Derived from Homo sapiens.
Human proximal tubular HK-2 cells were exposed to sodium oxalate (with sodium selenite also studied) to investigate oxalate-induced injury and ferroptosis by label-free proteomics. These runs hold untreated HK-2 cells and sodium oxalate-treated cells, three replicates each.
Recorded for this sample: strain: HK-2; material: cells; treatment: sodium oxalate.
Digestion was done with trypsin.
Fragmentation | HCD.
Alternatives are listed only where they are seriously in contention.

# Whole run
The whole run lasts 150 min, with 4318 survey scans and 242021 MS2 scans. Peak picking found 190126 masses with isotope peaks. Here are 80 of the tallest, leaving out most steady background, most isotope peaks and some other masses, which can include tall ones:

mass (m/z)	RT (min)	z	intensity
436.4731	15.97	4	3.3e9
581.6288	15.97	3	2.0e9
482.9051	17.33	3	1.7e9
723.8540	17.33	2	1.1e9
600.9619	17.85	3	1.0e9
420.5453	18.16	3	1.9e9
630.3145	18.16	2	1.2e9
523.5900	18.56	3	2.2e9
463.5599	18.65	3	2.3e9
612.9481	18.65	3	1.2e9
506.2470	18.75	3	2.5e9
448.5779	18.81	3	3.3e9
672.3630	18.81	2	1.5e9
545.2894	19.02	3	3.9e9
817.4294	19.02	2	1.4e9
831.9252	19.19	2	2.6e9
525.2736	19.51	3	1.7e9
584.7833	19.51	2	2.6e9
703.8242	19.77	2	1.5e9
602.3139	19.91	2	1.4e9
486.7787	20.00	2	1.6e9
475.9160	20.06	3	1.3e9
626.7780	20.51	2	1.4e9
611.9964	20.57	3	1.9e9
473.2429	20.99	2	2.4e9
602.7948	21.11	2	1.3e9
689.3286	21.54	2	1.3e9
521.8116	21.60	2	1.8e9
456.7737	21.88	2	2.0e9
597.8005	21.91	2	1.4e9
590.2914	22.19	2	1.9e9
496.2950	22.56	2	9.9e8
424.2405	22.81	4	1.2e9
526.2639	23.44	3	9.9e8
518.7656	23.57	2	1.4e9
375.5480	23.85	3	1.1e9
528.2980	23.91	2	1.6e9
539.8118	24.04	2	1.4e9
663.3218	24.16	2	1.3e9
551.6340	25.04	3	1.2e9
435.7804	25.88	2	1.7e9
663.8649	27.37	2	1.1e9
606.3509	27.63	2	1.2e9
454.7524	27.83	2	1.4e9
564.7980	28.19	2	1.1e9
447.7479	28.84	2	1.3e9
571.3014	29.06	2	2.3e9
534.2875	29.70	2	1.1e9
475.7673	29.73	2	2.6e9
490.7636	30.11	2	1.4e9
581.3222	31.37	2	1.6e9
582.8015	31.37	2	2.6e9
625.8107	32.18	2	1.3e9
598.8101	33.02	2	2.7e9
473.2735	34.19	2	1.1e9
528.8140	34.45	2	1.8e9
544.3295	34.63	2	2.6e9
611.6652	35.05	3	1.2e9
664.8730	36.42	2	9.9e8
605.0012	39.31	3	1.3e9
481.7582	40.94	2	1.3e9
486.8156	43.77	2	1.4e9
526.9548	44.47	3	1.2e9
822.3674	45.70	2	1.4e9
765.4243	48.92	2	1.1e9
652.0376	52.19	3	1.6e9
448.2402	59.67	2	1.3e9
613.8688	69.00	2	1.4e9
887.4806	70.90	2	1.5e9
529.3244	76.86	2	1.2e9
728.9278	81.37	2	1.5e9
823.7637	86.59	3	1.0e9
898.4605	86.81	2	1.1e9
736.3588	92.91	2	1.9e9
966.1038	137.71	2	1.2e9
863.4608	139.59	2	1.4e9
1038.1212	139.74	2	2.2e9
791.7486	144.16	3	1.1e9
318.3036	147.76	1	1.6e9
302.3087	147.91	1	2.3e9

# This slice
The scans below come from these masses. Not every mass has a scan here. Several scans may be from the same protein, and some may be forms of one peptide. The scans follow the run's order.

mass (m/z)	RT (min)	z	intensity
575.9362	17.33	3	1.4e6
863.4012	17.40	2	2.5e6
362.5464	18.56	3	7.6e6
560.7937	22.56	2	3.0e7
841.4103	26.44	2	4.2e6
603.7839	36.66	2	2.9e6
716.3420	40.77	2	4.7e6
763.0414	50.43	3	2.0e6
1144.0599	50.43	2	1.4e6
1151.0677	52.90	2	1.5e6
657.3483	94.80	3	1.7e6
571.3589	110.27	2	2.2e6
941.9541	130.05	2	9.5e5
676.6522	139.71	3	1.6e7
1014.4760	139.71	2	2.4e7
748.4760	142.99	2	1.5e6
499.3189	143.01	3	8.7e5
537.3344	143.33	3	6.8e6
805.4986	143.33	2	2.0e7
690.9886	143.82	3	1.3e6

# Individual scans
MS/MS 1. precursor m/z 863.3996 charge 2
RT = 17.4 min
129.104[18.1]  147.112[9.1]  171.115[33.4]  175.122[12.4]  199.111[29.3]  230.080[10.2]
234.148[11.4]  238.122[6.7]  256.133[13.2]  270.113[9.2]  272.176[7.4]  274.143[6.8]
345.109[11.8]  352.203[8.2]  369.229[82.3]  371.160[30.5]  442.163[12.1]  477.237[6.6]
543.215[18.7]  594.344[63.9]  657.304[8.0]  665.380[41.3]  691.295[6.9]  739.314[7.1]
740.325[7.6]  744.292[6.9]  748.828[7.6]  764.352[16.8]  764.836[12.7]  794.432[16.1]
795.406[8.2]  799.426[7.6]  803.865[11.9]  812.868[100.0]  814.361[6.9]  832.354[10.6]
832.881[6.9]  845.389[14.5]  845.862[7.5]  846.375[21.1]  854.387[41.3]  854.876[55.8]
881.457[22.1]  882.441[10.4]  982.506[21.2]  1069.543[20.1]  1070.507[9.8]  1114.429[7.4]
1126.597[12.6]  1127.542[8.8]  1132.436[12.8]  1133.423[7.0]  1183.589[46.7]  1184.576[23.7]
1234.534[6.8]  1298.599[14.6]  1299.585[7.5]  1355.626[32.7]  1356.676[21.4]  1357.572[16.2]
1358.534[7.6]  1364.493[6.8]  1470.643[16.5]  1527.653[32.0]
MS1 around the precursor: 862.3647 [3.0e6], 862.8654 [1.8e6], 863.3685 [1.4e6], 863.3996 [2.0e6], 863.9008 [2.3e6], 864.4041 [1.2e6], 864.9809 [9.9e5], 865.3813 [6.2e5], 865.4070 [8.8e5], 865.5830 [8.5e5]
Assigned peaks: 175.122 = y1; 272.176 = y2; 369.229 = y3; 594.344 = y5; 665.380 = y6; 794.432 = y7; 881.457 = y8; 982.506 = y9; 1069.543 = y10; 1183.589 = y12; 1298.599 = y13; 1355.626 = y14; 1470.643 = y15; 764.352 = y16++; 812.868 = y17++; 199.111 = b2; 256.133 = b3; 371.160 = b4; 543.215 = b6; 744.292 = b9; 1132.436 = b13; 1357.572 = b15; 352.203 = y3-NH3; 803.865 = y17-H2O++; 238.122 = b3-H2O; 1114.429 = b13-H2O; 171.115 = a2; 854.387 = precursor-H2O++; 854.876 = precursor-NH3++; 230.080 = internal GN(+0.98)G; 270.113 = internal PGN(+0.98); 345.109 = internal GN(+0.98)GD; 442.163 = internal PGN(+0.98)GD
Rank 1: TPGN(+0.98)GDGGSTSEAPQPPR
Assignment confidence: high
From: Mortality factor 4-like protein 2 (MORF4L2, Q15014)

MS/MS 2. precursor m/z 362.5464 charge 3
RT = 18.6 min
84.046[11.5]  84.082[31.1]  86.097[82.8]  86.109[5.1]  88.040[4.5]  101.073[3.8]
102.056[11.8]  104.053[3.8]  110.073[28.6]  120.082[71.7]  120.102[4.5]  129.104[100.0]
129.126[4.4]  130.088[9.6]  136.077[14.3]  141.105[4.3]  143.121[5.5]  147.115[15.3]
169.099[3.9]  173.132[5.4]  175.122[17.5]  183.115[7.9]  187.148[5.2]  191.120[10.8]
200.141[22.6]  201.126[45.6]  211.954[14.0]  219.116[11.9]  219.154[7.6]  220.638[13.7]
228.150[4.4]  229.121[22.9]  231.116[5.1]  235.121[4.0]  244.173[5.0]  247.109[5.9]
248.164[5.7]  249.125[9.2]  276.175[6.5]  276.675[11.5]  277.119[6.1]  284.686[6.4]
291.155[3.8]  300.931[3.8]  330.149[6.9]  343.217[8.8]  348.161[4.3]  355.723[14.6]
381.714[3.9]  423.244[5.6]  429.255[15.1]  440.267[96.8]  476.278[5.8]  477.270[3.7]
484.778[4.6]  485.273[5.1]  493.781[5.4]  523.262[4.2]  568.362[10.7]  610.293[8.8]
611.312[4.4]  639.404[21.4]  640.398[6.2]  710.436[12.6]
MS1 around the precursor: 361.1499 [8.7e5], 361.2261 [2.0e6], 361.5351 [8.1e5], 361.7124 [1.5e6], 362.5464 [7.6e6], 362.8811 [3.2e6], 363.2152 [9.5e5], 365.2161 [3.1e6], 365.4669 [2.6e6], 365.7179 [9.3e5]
Assigned peaks: 175.122 = y1; 343.217 = y3; 440.267 = y4; 220.638 = y4++; 568.362 = y5; 284.686 = y5++; 639.404 = y6; 710.436 = y7; 355.723 = y7++; 429.255 = y8++; 493.781 = y9++; 229.121 = b2; 228.150 = y2-H2O; 423.244 = y4-NH3; 276.175 = y5-NH3++; 484.778 = y9-H2O++; 485.273 = y9-NH3++; 201.126 = a2; 330.149 = internal EFA-H2O; 348.161 = internal EFA; 84.046 = Imm-E-H2O; 84.082 = Imm-K-NH3; 102.056 = Imm-E; 120.082 = Imm-F
Rank 1: VEFAAKPPAR
Assignment confidence: high
From: Paraspeckle component 1 (PSPC1, Q8WXF1)

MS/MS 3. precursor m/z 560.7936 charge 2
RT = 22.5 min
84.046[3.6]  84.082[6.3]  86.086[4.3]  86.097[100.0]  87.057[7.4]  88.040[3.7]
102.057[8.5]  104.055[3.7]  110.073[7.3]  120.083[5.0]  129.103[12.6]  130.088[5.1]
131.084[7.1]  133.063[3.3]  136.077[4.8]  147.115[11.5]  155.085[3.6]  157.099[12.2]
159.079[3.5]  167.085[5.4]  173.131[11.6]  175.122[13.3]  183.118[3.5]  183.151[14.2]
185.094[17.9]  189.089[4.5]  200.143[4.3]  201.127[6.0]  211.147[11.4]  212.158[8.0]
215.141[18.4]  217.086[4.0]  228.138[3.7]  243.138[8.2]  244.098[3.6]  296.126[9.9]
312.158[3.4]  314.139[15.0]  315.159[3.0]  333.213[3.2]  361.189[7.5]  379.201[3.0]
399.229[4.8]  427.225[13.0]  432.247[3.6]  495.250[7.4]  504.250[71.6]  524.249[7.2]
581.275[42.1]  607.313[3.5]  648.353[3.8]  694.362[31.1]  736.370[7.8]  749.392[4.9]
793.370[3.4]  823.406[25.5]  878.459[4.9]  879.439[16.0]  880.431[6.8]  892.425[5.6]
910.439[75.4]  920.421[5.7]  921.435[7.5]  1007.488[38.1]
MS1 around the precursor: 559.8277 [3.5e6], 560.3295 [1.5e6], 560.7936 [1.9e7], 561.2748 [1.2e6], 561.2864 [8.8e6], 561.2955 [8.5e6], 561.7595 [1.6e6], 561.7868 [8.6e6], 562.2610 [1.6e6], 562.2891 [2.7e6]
Assigned peaks: 175.122 = y1; 361.189 = y3; 524.249 = y4; 581.275 = y5; 694.362 = y6; 823.406 = y7; 910.439 = y8; 1007.488 = y9; 504.250 = y9++; 211.147 = b2; 427.225 = b4; 892.425 = y8-H2O; 495.250 = y9-H2O++; 183.151 = a2; 399.229 = a4; 157.099 = internal PS-CO; 167.085 = internal PS-H2O; 185.094 = internal PS; 189.089 = internal SE-CO; 215.141 = internal EL-CO; 217.086 = internal SE; 243.138 = internal EL; 296.126 = internal PSE-H2O; 314.139 = internal PSE; 84.046 = Imm-E-H2O; 86.097 = Imm-L/I; 102.057 = Imm-E; 136.077 = Imm-Y
Rank 1: IPSELGYGER
Assignment confidence: high
From: Peptidyl-prolyl cis-trans isomerase FKBP2 (FKBP2, P26885)

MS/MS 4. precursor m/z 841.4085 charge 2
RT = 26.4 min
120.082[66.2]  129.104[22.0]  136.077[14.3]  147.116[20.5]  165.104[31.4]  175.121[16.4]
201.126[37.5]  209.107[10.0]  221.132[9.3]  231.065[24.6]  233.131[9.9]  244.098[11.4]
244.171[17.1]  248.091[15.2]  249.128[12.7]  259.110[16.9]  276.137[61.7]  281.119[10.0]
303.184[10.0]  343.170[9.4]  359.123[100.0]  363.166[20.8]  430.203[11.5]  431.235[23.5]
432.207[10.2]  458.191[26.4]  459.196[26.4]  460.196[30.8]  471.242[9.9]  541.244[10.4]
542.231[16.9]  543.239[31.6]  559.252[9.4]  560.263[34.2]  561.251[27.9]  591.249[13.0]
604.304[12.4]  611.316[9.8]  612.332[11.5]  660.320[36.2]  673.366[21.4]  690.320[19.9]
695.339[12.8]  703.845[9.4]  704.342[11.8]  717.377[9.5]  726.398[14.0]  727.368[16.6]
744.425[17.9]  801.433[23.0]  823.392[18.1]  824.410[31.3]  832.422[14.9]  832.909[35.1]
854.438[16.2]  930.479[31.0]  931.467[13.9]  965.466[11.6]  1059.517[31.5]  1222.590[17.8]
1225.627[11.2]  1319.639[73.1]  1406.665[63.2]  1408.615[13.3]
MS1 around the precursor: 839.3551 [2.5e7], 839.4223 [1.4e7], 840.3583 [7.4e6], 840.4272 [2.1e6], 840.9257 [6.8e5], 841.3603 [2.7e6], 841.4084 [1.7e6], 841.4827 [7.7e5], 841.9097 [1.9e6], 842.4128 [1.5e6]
Assigned peaks: 175.121 = y1; 303.184 = y2; 431.235 = y3; 673.366 = y5; 801.433 = y6; 930.479 = y7; 1059.517 = y8; 1222.590 = y9; 1319.639 = y10; 660.320 = y10++; 1406.665 = y11; 703.845 = y11++; 276.137 = b2; 363.166 = b3; 259.110 = b2-NH3; 120.082 = Imm-F; 136.077 = Imm-Y; 704.342 = y11++ iso1
Rank 1: FQSPYEEQLEQQR
Assignment confidence: high
From: Golgi integral membrane protein 4 (GOLIM4, O00461)

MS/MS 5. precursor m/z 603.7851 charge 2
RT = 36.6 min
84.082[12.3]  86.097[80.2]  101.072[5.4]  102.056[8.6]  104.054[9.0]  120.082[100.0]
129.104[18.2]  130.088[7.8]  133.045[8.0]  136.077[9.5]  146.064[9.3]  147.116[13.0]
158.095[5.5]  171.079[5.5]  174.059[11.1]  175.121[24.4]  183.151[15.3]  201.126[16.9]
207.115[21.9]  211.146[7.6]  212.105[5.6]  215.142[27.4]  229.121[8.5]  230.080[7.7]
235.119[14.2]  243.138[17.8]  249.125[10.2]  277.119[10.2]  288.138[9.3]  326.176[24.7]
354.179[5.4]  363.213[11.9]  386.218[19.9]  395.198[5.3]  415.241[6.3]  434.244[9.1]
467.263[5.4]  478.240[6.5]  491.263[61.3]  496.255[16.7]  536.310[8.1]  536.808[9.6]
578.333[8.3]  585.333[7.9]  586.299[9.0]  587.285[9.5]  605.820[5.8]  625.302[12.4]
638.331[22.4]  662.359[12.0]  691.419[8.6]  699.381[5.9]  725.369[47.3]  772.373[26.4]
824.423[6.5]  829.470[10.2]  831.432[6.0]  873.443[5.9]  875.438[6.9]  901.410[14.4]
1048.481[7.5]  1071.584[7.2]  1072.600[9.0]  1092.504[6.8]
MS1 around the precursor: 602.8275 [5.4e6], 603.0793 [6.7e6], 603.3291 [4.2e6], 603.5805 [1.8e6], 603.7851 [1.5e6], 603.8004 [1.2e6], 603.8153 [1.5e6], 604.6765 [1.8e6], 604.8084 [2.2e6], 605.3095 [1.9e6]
Assigned peaks: 175.121 = y1; 496.255 = y4; 625.302 = y5; 772.373 = y6; 901.410 = y7; 1048.481 = y8; 158.095 = y1-NH3; 478.240 = y4-H2O; 288.138 = b3-H2O; 102.056 = Imm-E; 120.082 = Imm-F; 136.077 = Imm-Y
Rank 1: GTFEFEYASR
Assignment confidence: high
From: Paraspeckle component 1 (PSPC1, Q8WXF1)

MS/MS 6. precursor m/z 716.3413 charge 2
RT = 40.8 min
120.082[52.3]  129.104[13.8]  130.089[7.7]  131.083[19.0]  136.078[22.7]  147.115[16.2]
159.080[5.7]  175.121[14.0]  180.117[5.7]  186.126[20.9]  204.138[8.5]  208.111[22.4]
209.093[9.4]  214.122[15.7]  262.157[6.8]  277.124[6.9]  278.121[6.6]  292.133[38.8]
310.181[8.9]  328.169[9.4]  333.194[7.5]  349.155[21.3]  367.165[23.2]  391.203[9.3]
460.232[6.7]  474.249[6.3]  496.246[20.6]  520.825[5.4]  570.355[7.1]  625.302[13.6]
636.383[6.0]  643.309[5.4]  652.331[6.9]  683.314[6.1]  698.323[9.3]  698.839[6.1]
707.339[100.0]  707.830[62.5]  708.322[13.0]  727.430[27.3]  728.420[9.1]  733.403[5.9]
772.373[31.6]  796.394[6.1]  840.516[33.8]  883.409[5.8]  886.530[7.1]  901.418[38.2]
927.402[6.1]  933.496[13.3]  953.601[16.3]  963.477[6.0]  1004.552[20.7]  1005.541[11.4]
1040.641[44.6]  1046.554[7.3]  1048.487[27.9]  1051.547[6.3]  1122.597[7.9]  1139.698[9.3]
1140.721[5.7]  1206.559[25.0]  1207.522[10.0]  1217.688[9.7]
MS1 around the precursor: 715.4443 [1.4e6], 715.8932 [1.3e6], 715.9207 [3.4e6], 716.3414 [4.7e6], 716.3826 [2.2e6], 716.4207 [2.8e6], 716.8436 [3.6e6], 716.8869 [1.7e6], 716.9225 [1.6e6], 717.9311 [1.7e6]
Against scan 5, this peptide measures about 225.11 Da heavier. Shared peaks include scan 5's y1, y5, y6, y7 and y8.
Assigned peaks: 175.121 = y1; 262.157 = y2; 333.194 = y3; 625.302 = y5; 772.373 = y6; 901.418 = y7; 1048.487 = y8; 1206.559 = y10; 883.409 = y7-H2O; 643.309 = y11-H2O++; 208.111 = b2-H2O; 209.093 = b2-NH3; 367.165 = b4-NH3; 707.339 = precursor-H2O++; 707.830 = precursor-NH3++; 131.083 = internal GT-CO; 159.080 = internal GT; 277.124 = internal FE; 120.082 = Imm-F; 136.078 = Imm-Y
Rank 1: QPGTFEFEYASR
Assignment confidence: high
From: Paraspeckle component 1 (PSPC1, Q8WXF1)

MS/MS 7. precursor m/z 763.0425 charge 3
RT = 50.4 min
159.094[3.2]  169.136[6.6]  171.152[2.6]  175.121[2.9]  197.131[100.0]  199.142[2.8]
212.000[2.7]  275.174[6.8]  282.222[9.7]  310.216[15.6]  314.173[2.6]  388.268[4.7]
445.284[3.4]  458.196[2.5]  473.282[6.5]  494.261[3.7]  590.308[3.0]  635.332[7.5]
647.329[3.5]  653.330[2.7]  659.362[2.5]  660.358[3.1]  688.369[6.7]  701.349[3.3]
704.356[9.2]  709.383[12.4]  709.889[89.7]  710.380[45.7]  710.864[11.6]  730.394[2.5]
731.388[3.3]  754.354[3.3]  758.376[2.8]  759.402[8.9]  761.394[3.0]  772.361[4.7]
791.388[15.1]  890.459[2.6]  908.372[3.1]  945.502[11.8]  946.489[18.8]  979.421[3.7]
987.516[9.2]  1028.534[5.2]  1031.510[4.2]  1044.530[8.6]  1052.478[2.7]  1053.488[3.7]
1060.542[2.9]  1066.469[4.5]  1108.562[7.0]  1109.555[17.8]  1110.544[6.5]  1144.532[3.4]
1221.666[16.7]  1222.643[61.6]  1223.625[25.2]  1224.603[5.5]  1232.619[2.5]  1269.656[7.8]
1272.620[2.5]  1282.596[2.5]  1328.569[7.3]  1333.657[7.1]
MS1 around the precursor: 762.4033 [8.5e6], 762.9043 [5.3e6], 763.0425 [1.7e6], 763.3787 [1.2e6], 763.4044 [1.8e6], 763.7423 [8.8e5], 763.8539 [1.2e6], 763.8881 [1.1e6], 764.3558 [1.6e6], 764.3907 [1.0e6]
Assigned peaks: 175.121 = y1; 590.308 = y6; 647.329 = y7; 704.356 = y8; 791.388 = y9; 890.459 = y10; 987.516 = y11; 494.261 = y11++; 1044.530 = y12; 758.376 = y17++; 772.361 = b8; 1269.656 = y15-H2O; 635.332 = y15-H2O++; 701.349 = y16-NH3++; 458.196 = b5-H2O; 754.354 = b8-H2O; 1282.596 = b14-H2O
Rank 1: TGSETPQAPMSGVGPVSGGPGGFGR
Assignment confidence: fairly high
From: Paraspeckle component 1 (PSPC1, Q8WXF1)

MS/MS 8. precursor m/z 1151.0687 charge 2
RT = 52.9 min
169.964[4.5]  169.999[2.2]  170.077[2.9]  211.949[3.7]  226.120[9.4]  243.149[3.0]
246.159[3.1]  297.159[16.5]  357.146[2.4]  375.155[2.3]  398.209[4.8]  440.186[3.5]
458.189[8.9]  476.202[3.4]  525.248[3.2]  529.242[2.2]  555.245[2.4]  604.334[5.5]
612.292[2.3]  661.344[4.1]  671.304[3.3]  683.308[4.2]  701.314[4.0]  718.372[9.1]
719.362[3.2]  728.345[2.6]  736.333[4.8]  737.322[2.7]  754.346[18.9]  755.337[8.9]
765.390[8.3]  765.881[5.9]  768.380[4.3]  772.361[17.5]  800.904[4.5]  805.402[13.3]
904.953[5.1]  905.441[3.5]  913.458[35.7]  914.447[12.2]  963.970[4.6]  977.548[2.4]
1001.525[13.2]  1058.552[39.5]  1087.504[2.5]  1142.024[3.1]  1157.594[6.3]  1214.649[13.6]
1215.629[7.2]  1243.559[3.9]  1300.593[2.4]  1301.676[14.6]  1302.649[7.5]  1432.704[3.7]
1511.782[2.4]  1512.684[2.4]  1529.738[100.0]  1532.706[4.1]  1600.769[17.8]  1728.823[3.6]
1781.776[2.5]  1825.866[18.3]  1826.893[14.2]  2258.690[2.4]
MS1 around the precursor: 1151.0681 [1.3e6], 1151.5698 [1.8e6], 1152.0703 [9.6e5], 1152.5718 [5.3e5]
Against scan 7, this peptide measures about 14.02 Da heavier. Shared peaks include scan 7's b8. Shifted by that mass: that scan's y6 to 604.334, y7 to 661.344, y8 to 718.372, y9 to 805.402, y11 to 1001.525.
Assigned peaks: 246.159 = y2; 604.334 = y6; 661.344 = y7; 718.372 = y8; 805.402 = y9; 1001.525 = y11; 1058.552 = y12; 1157.594 = y13; 1214.649 = y14; 1301.676 = y15; 1432.704 = y16; 1529.738 = y17; 765.390 = y17++; 1600.769 = y18; 800.904 = y18++; 1728.823 = y19; 1825.866 = y20; 913.458 = y20++; 963.970 = y21++; 375.155 = b4; 476.202 = b5; 701.314 = b7; 772.361 = b8; 1243.559 = b13; 1300.593 = b14; 1511.782 = y17-H2O; 904.953 = y20-NH3++; 357.146 = b4-H2O; 458.189 = b5-H2O; 555.245 = b6-H2O; 683.308 = b7-H2O; 754.346 = b8-H2O; 755.337 = b8-NH3; 1142.024 = precursor-H2O++; 226.120 = internal PQ; 297.159 = internal PQA; 398.209 = internal TPQA
Rank 1: TGSETPQAPMSGVGPVSGGPGGFGR(+14.02)
Assignment confidence: fairly high
From: Paraspeckle component 1 (PSPC1, Q8WXF1)

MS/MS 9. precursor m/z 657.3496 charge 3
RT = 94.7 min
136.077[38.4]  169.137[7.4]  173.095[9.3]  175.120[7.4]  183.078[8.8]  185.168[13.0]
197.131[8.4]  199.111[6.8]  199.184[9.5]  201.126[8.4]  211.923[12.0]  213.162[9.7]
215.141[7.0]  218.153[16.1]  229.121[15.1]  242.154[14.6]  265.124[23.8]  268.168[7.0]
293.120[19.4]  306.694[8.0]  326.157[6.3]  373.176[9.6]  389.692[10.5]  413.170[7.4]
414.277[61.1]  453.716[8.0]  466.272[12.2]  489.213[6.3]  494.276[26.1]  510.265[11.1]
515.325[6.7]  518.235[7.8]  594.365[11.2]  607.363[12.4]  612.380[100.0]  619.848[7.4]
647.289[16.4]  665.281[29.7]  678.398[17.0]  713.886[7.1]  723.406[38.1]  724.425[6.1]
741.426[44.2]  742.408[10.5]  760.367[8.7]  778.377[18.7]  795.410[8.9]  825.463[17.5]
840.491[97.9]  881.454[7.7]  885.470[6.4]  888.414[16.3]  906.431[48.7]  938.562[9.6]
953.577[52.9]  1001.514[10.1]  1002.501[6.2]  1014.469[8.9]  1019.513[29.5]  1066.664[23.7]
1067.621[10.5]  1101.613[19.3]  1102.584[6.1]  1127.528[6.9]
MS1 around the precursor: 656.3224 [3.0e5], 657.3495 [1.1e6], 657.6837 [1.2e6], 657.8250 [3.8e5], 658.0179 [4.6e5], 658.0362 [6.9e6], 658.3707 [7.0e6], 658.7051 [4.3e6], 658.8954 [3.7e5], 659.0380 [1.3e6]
Assigned peaks: 175.120 = y1; 494.276 = y4; 607.363 = y5; 678.398 = y6; 825.463 = y7; 938.562 = y8; 1101.613 = y9; 619.848 = y10++; 713.886 = y12++; 885.470 = y15++; 183.078 = b2-H2O; 413.170 = b4-H2O; 1014.469 = b9-H2O; 1127.528 = b10-H2O; 173.095 = a2; 136.077 = Imm-Y
Rank 1: EAETITSHYLFALGVYR
Assignment confidence: high
From: ER lumen protein-retaining receptor 1 (KDELR1, P24390)

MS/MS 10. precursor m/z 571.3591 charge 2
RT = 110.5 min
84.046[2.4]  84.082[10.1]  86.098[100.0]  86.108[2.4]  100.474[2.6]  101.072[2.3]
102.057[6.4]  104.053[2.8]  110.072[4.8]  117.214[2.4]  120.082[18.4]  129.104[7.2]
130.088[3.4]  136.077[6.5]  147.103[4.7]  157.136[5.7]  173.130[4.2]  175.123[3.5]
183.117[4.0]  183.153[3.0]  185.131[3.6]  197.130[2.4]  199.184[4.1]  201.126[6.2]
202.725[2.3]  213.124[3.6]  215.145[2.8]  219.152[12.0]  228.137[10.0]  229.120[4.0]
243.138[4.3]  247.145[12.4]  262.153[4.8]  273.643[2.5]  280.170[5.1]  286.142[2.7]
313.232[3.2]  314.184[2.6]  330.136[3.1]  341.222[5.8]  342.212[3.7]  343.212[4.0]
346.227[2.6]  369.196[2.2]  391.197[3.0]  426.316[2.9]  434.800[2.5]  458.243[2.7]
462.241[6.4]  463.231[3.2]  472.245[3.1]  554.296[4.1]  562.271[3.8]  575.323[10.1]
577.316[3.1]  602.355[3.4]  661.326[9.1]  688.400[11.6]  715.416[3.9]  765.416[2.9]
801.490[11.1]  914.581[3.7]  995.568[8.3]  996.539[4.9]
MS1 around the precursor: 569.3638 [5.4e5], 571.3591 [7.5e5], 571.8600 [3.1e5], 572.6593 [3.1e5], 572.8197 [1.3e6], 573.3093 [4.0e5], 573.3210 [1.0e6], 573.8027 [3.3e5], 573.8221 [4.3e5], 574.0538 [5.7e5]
Assigned peaks: 175.123 = y1; 262.153 = y2; 391.197 = y3; 462.241 = y4; 575.323 = y5; 688.400 = y6; 801.490 = y7; 914.581 = y8; 228.137 = b3; 341.222 = b4; 84.046 = Imm-E-H2O; 86.098 = Imm-L/I; 102.057 = Imm-E
Rank 1: GGLLLLLAESR
Assignment confidence: high
From: Surfeit locus protein 4 (SURF4, O15260)

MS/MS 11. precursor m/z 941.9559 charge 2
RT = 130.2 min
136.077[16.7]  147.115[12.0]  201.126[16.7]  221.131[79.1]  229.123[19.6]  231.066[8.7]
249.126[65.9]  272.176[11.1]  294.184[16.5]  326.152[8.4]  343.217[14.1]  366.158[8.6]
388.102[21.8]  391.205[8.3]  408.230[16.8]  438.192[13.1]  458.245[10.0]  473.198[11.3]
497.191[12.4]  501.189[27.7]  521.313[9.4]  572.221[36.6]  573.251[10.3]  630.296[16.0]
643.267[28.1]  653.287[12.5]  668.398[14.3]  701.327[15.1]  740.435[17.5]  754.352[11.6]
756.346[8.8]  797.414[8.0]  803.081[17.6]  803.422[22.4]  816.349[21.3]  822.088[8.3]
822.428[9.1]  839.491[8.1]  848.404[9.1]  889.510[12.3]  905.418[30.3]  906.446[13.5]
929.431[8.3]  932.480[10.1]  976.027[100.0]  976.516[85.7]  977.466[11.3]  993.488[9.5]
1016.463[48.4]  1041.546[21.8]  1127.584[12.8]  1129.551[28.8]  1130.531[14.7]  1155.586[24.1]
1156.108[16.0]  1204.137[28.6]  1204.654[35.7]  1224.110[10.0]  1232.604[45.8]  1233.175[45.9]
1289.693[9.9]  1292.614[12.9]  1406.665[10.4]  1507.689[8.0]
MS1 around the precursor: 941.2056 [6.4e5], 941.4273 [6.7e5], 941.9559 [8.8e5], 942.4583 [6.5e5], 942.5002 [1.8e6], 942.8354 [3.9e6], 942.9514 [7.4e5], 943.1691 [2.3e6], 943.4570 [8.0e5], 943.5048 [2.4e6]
Assigned peaks: 147.115 = y1; 438.192 = y3; 653.287 = y5; 816.349 = y6; 929.431 = y7; 1016.463 = y8; 1129.551 = y9; 1292.614 = y10; 1406.665 = y11; 1507.689 = y12; 229.123 = b2; 754.352 = b6; 201.126 = a2; 136.077 = Imm-Y
Rank 1: DLFTNYISLYNTC(+57.02)MK
Assignment confidence: high
From: ER lumen protein-retaining receptor 1 (KDELR1, P24390)

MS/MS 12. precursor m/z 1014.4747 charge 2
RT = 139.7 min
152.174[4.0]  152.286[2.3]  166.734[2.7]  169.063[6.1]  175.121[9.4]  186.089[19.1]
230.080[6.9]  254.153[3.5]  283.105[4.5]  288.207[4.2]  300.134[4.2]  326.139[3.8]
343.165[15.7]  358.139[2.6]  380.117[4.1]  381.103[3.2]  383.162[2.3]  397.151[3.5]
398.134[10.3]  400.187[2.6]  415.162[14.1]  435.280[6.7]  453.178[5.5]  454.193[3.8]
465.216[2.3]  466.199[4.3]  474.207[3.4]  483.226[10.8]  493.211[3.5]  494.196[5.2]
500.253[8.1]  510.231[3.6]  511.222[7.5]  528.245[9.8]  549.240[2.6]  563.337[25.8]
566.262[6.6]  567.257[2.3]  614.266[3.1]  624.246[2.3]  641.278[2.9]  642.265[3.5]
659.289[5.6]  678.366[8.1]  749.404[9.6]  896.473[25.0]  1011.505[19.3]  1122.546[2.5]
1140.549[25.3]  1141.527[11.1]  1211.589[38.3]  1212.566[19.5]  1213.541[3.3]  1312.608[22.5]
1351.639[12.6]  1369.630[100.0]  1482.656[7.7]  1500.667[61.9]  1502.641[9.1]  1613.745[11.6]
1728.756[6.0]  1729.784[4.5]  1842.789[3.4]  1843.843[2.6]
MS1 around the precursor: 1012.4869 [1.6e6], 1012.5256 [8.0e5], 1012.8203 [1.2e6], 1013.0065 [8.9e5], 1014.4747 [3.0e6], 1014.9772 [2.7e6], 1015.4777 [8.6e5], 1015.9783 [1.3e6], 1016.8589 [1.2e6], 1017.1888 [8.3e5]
Assigned peaks: 175.121 = y1; 288.207 = y2; 435.280 = y3; 563.337 = y4; 678.366 = y5; 749.404 = y6; 896.473 = y7; 1011.505 = y8; 1140.549 = y9; 1211.589 = y10; 186.089 = b2; 300.134 = b3; 415.162 = b4; 528.245 = b5; 659.289 = b6; 1122.546 = y9-H2O; 1351.639 = y12-H2O; 169.063 = b2-NH3; 283.105 = b3-NH3; 397.151 = b4-H2O; 398.134 = b4-NH3; 510.231 = b5-H2O; 511.222 = b5-NH3; 641.278 = b6-H2O; 642.265 = b6-NH3; 500.253 = a5; 230.080 = internal ND; 343.165 = internal NDL; 358.139 = internal QND; 474.207 = internal NDLM
Rank 1: GQNDLMGTAEDFADQFLR
Assignment confidence: high
From: Surfeit locus protein 4 (SURF4, O15260)

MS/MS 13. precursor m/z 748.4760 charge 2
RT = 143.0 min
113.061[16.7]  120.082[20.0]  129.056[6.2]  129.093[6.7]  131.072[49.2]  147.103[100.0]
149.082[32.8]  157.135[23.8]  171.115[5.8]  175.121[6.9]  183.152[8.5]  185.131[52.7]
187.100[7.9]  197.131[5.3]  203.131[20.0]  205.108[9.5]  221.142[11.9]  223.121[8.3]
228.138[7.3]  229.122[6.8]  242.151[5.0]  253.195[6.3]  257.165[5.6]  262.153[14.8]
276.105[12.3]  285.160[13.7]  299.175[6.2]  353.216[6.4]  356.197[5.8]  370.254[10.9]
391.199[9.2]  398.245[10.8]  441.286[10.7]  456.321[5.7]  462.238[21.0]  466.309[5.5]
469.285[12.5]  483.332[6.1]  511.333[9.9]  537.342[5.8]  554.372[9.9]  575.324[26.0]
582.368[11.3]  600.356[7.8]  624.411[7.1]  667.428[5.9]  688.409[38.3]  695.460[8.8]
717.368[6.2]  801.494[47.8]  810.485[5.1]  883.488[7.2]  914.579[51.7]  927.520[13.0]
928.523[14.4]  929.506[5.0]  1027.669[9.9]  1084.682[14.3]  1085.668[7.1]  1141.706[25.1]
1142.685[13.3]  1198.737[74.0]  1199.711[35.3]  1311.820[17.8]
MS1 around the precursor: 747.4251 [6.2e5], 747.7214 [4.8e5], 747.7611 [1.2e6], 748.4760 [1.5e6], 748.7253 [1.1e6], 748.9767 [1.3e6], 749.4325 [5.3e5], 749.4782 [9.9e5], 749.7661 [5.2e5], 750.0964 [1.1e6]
Against scan 10, this peptide measures about 354.23 Da heavier. Recurring here: that scan's y1, y2, y3, y4, y5, y6, y7 and y8. Shifted by that mass: scan 10's b3 to 582.368 (b7 here), b4 to 695.460 (b8 here).
Assigned peaks: 175.121 = y1; 262.153 = y2; 391.199 = y3; 462.238 = y4; 575.324 = y5; 688.409 = y6; 801.494 = y7; 914.579 = y8; 1027.669 = y9; 1084.682 = y10; 1141.706 = y11; 1198.737 = y12; 1311.820 = y13; 185.131 = b2; 469.285 = b6; 582.368 = b7; 695.460 = b8; 157.135 = a2; 441.286 = a6; 554.372 = a7; 171.115 = internal LG; 228.138 = internal LGG; 242.151 = internal ALG; 285.160 = internal LGGG; 299.175 = internal ALGG
Rank 1: LALGGGLLLLLAESR
Assignment confidence: high
From: Surfeit locus protein 4 (SURF4, O15260)

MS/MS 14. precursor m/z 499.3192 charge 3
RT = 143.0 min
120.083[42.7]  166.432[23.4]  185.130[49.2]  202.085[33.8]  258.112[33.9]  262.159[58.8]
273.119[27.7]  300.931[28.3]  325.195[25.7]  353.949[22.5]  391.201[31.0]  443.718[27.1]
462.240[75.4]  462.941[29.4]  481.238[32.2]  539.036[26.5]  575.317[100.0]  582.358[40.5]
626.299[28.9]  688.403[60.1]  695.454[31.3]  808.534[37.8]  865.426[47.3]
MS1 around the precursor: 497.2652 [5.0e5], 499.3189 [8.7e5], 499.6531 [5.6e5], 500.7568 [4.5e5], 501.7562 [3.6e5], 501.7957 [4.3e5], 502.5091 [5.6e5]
The same neutral mass as scan 13, at another charge and at about the same time. Recurring here: scan 13's b2, b7, b8, y3, y4, y5 and y6.
Assigned peaks: 391.201 = y3; 462.240 = y4; 575.317 = y5; 688.403 = y6; 185.130 = b2; 582.358 = b7; 695.454 = b8; 808.534 = b9
Rank 1: LALGGGLLLLLAESR
Assignment confidence: high
From: Surfeit locus protein 4 (SURF4, O15260)

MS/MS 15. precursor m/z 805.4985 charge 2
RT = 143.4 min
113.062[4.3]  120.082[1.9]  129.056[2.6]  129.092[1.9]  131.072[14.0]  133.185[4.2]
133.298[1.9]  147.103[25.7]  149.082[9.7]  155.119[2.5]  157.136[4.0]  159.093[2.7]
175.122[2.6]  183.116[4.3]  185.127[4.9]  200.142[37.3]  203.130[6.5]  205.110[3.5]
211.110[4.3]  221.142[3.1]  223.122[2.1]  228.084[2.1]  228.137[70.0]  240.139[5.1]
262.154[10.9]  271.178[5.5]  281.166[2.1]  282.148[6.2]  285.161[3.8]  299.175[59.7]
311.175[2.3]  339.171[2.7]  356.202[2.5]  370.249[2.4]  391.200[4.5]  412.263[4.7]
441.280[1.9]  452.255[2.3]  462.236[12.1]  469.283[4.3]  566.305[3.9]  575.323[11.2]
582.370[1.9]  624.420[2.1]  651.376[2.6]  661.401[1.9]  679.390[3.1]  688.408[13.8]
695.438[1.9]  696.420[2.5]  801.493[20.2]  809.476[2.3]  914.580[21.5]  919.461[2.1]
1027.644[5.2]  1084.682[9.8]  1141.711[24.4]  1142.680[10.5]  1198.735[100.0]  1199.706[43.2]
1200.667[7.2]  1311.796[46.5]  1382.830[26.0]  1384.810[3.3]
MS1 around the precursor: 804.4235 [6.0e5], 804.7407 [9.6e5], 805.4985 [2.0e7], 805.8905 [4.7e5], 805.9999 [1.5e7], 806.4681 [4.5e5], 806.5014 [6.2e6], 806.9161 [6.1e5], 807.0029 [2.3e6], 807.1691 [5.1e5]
Against scan 13, the neutral mass is about 114.05 Da heavier. Recurring here: scan 13's y4, y5, y6, y7, y8, y10, y11 and y12. Shifted by that mass: that scan's b2 to 299.175 (b3 here), b7 to 696.420 (b8 here).
Assigned peaks: 175.122 = y1; 262.154 = y2; 391.200 = y3; 462.236 = y4; 575.323 = y5; 688.408 = y6; 801.493 = y7; 914.580 = y8; 1084.682 = y10; 1141.711 = y11; 1198.735 = y12; 228.137 = b2; 299.175 = b3; 412.263 = b4; 469.283 = b5; 696.420 = b8; 211.110 = b2-NH3; 281.166 = b3-H2O; 282.148 = b3-NH3; 452.255 = b5-NH3; 566.305 = b7-NH3; 679.390 = b8-NH3; 200.142 = a2; 271.178 = a3; 285.161 = internal LGGG
Rank 1: NLALGGGLLLLLAESR
Assignment confidence: high
From: Surfeit locus protein 4 (SURF4, O15260)

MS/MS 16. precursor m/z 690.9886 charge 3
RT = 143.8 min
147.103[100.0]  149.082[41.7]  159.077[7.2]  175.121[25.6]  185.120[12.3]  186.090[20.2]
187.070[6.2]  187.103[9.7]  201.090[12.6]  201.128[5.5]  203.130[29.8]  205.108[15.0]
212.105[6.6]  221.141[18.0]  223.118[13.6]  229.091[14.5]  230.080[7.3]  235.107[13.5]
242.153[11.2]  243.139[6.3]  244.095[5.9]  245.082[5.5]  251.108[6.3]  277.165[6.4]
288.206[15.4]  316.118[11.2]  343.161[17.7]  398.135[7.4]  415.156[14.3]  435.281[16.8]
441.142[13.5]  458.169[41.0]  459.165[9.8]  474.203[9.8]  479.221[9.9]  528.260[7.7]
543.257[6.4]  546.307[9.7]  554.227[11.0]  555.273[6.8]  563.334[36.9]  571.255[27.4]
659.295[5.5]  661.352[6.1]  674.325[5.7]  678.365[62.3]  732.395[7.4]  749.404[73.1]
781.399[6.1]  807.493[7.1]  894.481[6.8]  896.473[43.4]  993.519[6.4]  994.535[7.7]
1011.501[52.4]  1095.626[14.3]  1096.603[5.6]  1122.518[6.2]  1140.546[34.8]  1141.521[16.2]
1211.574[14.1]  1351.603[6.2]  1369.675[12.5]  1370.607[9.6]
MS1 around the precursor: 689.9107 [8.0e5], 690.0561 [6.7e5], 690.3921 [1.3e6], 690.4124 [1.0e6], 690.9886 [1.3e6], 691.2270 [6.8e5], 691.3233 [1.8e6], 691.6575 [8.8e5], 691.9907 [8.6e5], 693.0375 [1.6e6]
Against scan 12, the neutral mass is about 43.01 Da heavier. The peaks in common include scan 12's y3, y4, y5, y6, y7, y8, y9 and y10. Moved by the same mass: that scan's b4 to 458.169, b5 to 571.255.
Assigned peaks: 175.121 = y1; 288.206 = y2; 435.281 = y3; 563.334 = y4; 678.365 = y5; 749.404 = y6; 896.473 = y7; 1011.501 = y8; 1140.546 = y9; 1211.574 = y10; 458.169 = b4; 571.255 = b5; 546.307 = y4-NH3; 441.142 = b4-NH3; 554.227 = b5-NH3; 543.257 = a5; 159.077 = internal GT; 201.090 = internal AE; 230.080 = internal ND; 244.095 = internal DQ; 245.082 = internal ED; 316.118 = internal AED
Rank 1: (+43.01)-GQNDLMGTAEDFADQFLR
Assignment confidence: low
From: Surfeit locus protein 4 (SURF4, O15260), if the peptide is right

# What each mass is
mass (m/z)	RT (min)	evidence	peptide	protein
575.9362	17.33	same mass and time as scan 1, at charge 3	TPGN(+0.98)GDGGSTSEAPQPPR	MORF4L2
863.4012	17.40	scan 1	TPGN(+0.98)GDGGSTSEAPQPPR	MORF4L2
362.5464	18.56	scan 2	VEFAAKPPAR	PSPC1
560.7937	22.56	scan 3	IPSELGYGER	FKBP2
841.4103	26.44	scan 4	FQSPYEEQLEQQR	GOLIM4
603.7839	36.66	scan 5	GTFEFEYASR	PSPC1
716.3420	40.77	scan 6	QPGTFEFEYASR	PSPC1
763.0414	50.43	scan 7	TGSETPQAPMSGVGPVSGGPGGFGR	PSPC1
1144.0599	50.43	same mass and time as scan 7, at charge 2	TGSETPQAPMSGVGPVSGGPGGFGR	PSPC1
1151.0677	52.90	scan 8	TGSETPQAPMSGVGPVSGGPGGFGR(+14.02)	PSPC1
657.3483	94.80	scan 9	EAETITSHYLFALGVYR	KDELR1
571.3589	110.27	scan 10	GGLLLLLAESR	SURF4
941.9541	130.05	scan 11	DLFTNYISLYNTC(+57.02)MK	KDELR1
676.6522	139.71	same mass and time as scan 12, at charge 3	GQNDLMGTAEDFADQFLR	SURF4
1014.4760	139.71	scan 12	GQNDLMGTAEDFADQFLR	SURF4
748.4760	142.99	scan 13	LALGGGLLLLLAESR	SURF4
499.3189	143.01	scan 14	LALGGGLLLLLAESR	SURF4
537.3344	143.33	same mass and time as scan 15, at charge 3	NLALGGGLLLLLAESR	SURF4
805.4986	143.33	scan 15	NLALGGGLLLLLAESR	SURF4
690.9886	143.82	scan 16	(+43.01)-GQNDLMGTAEDFADQFLR (uncertain)	SURF4, if the peptide is right

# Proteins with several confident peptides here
- Scans 2, 5, 6, 7 and 8: 4 peptides of Paraspeckle component 1 (PSPC1, Q8WXF1). These scans cover residues 201-210, 267-278 and 483-507 of its 523 residues.
- Scans 9 and 11: 2 peptides of ER lumen protein-retaining receptor 1 (KDELR1, P24390). These scans cover residues 50-64 and 143-159 of its 212 residues.
- Scans 10, 12, 13, 14 and 15: 4 peptides of Surfeit locus protein 4 (SURF4, O15260). These scans cover residues 2-19 and 120-135 of its 269 residues. Scan 16 may belong here too.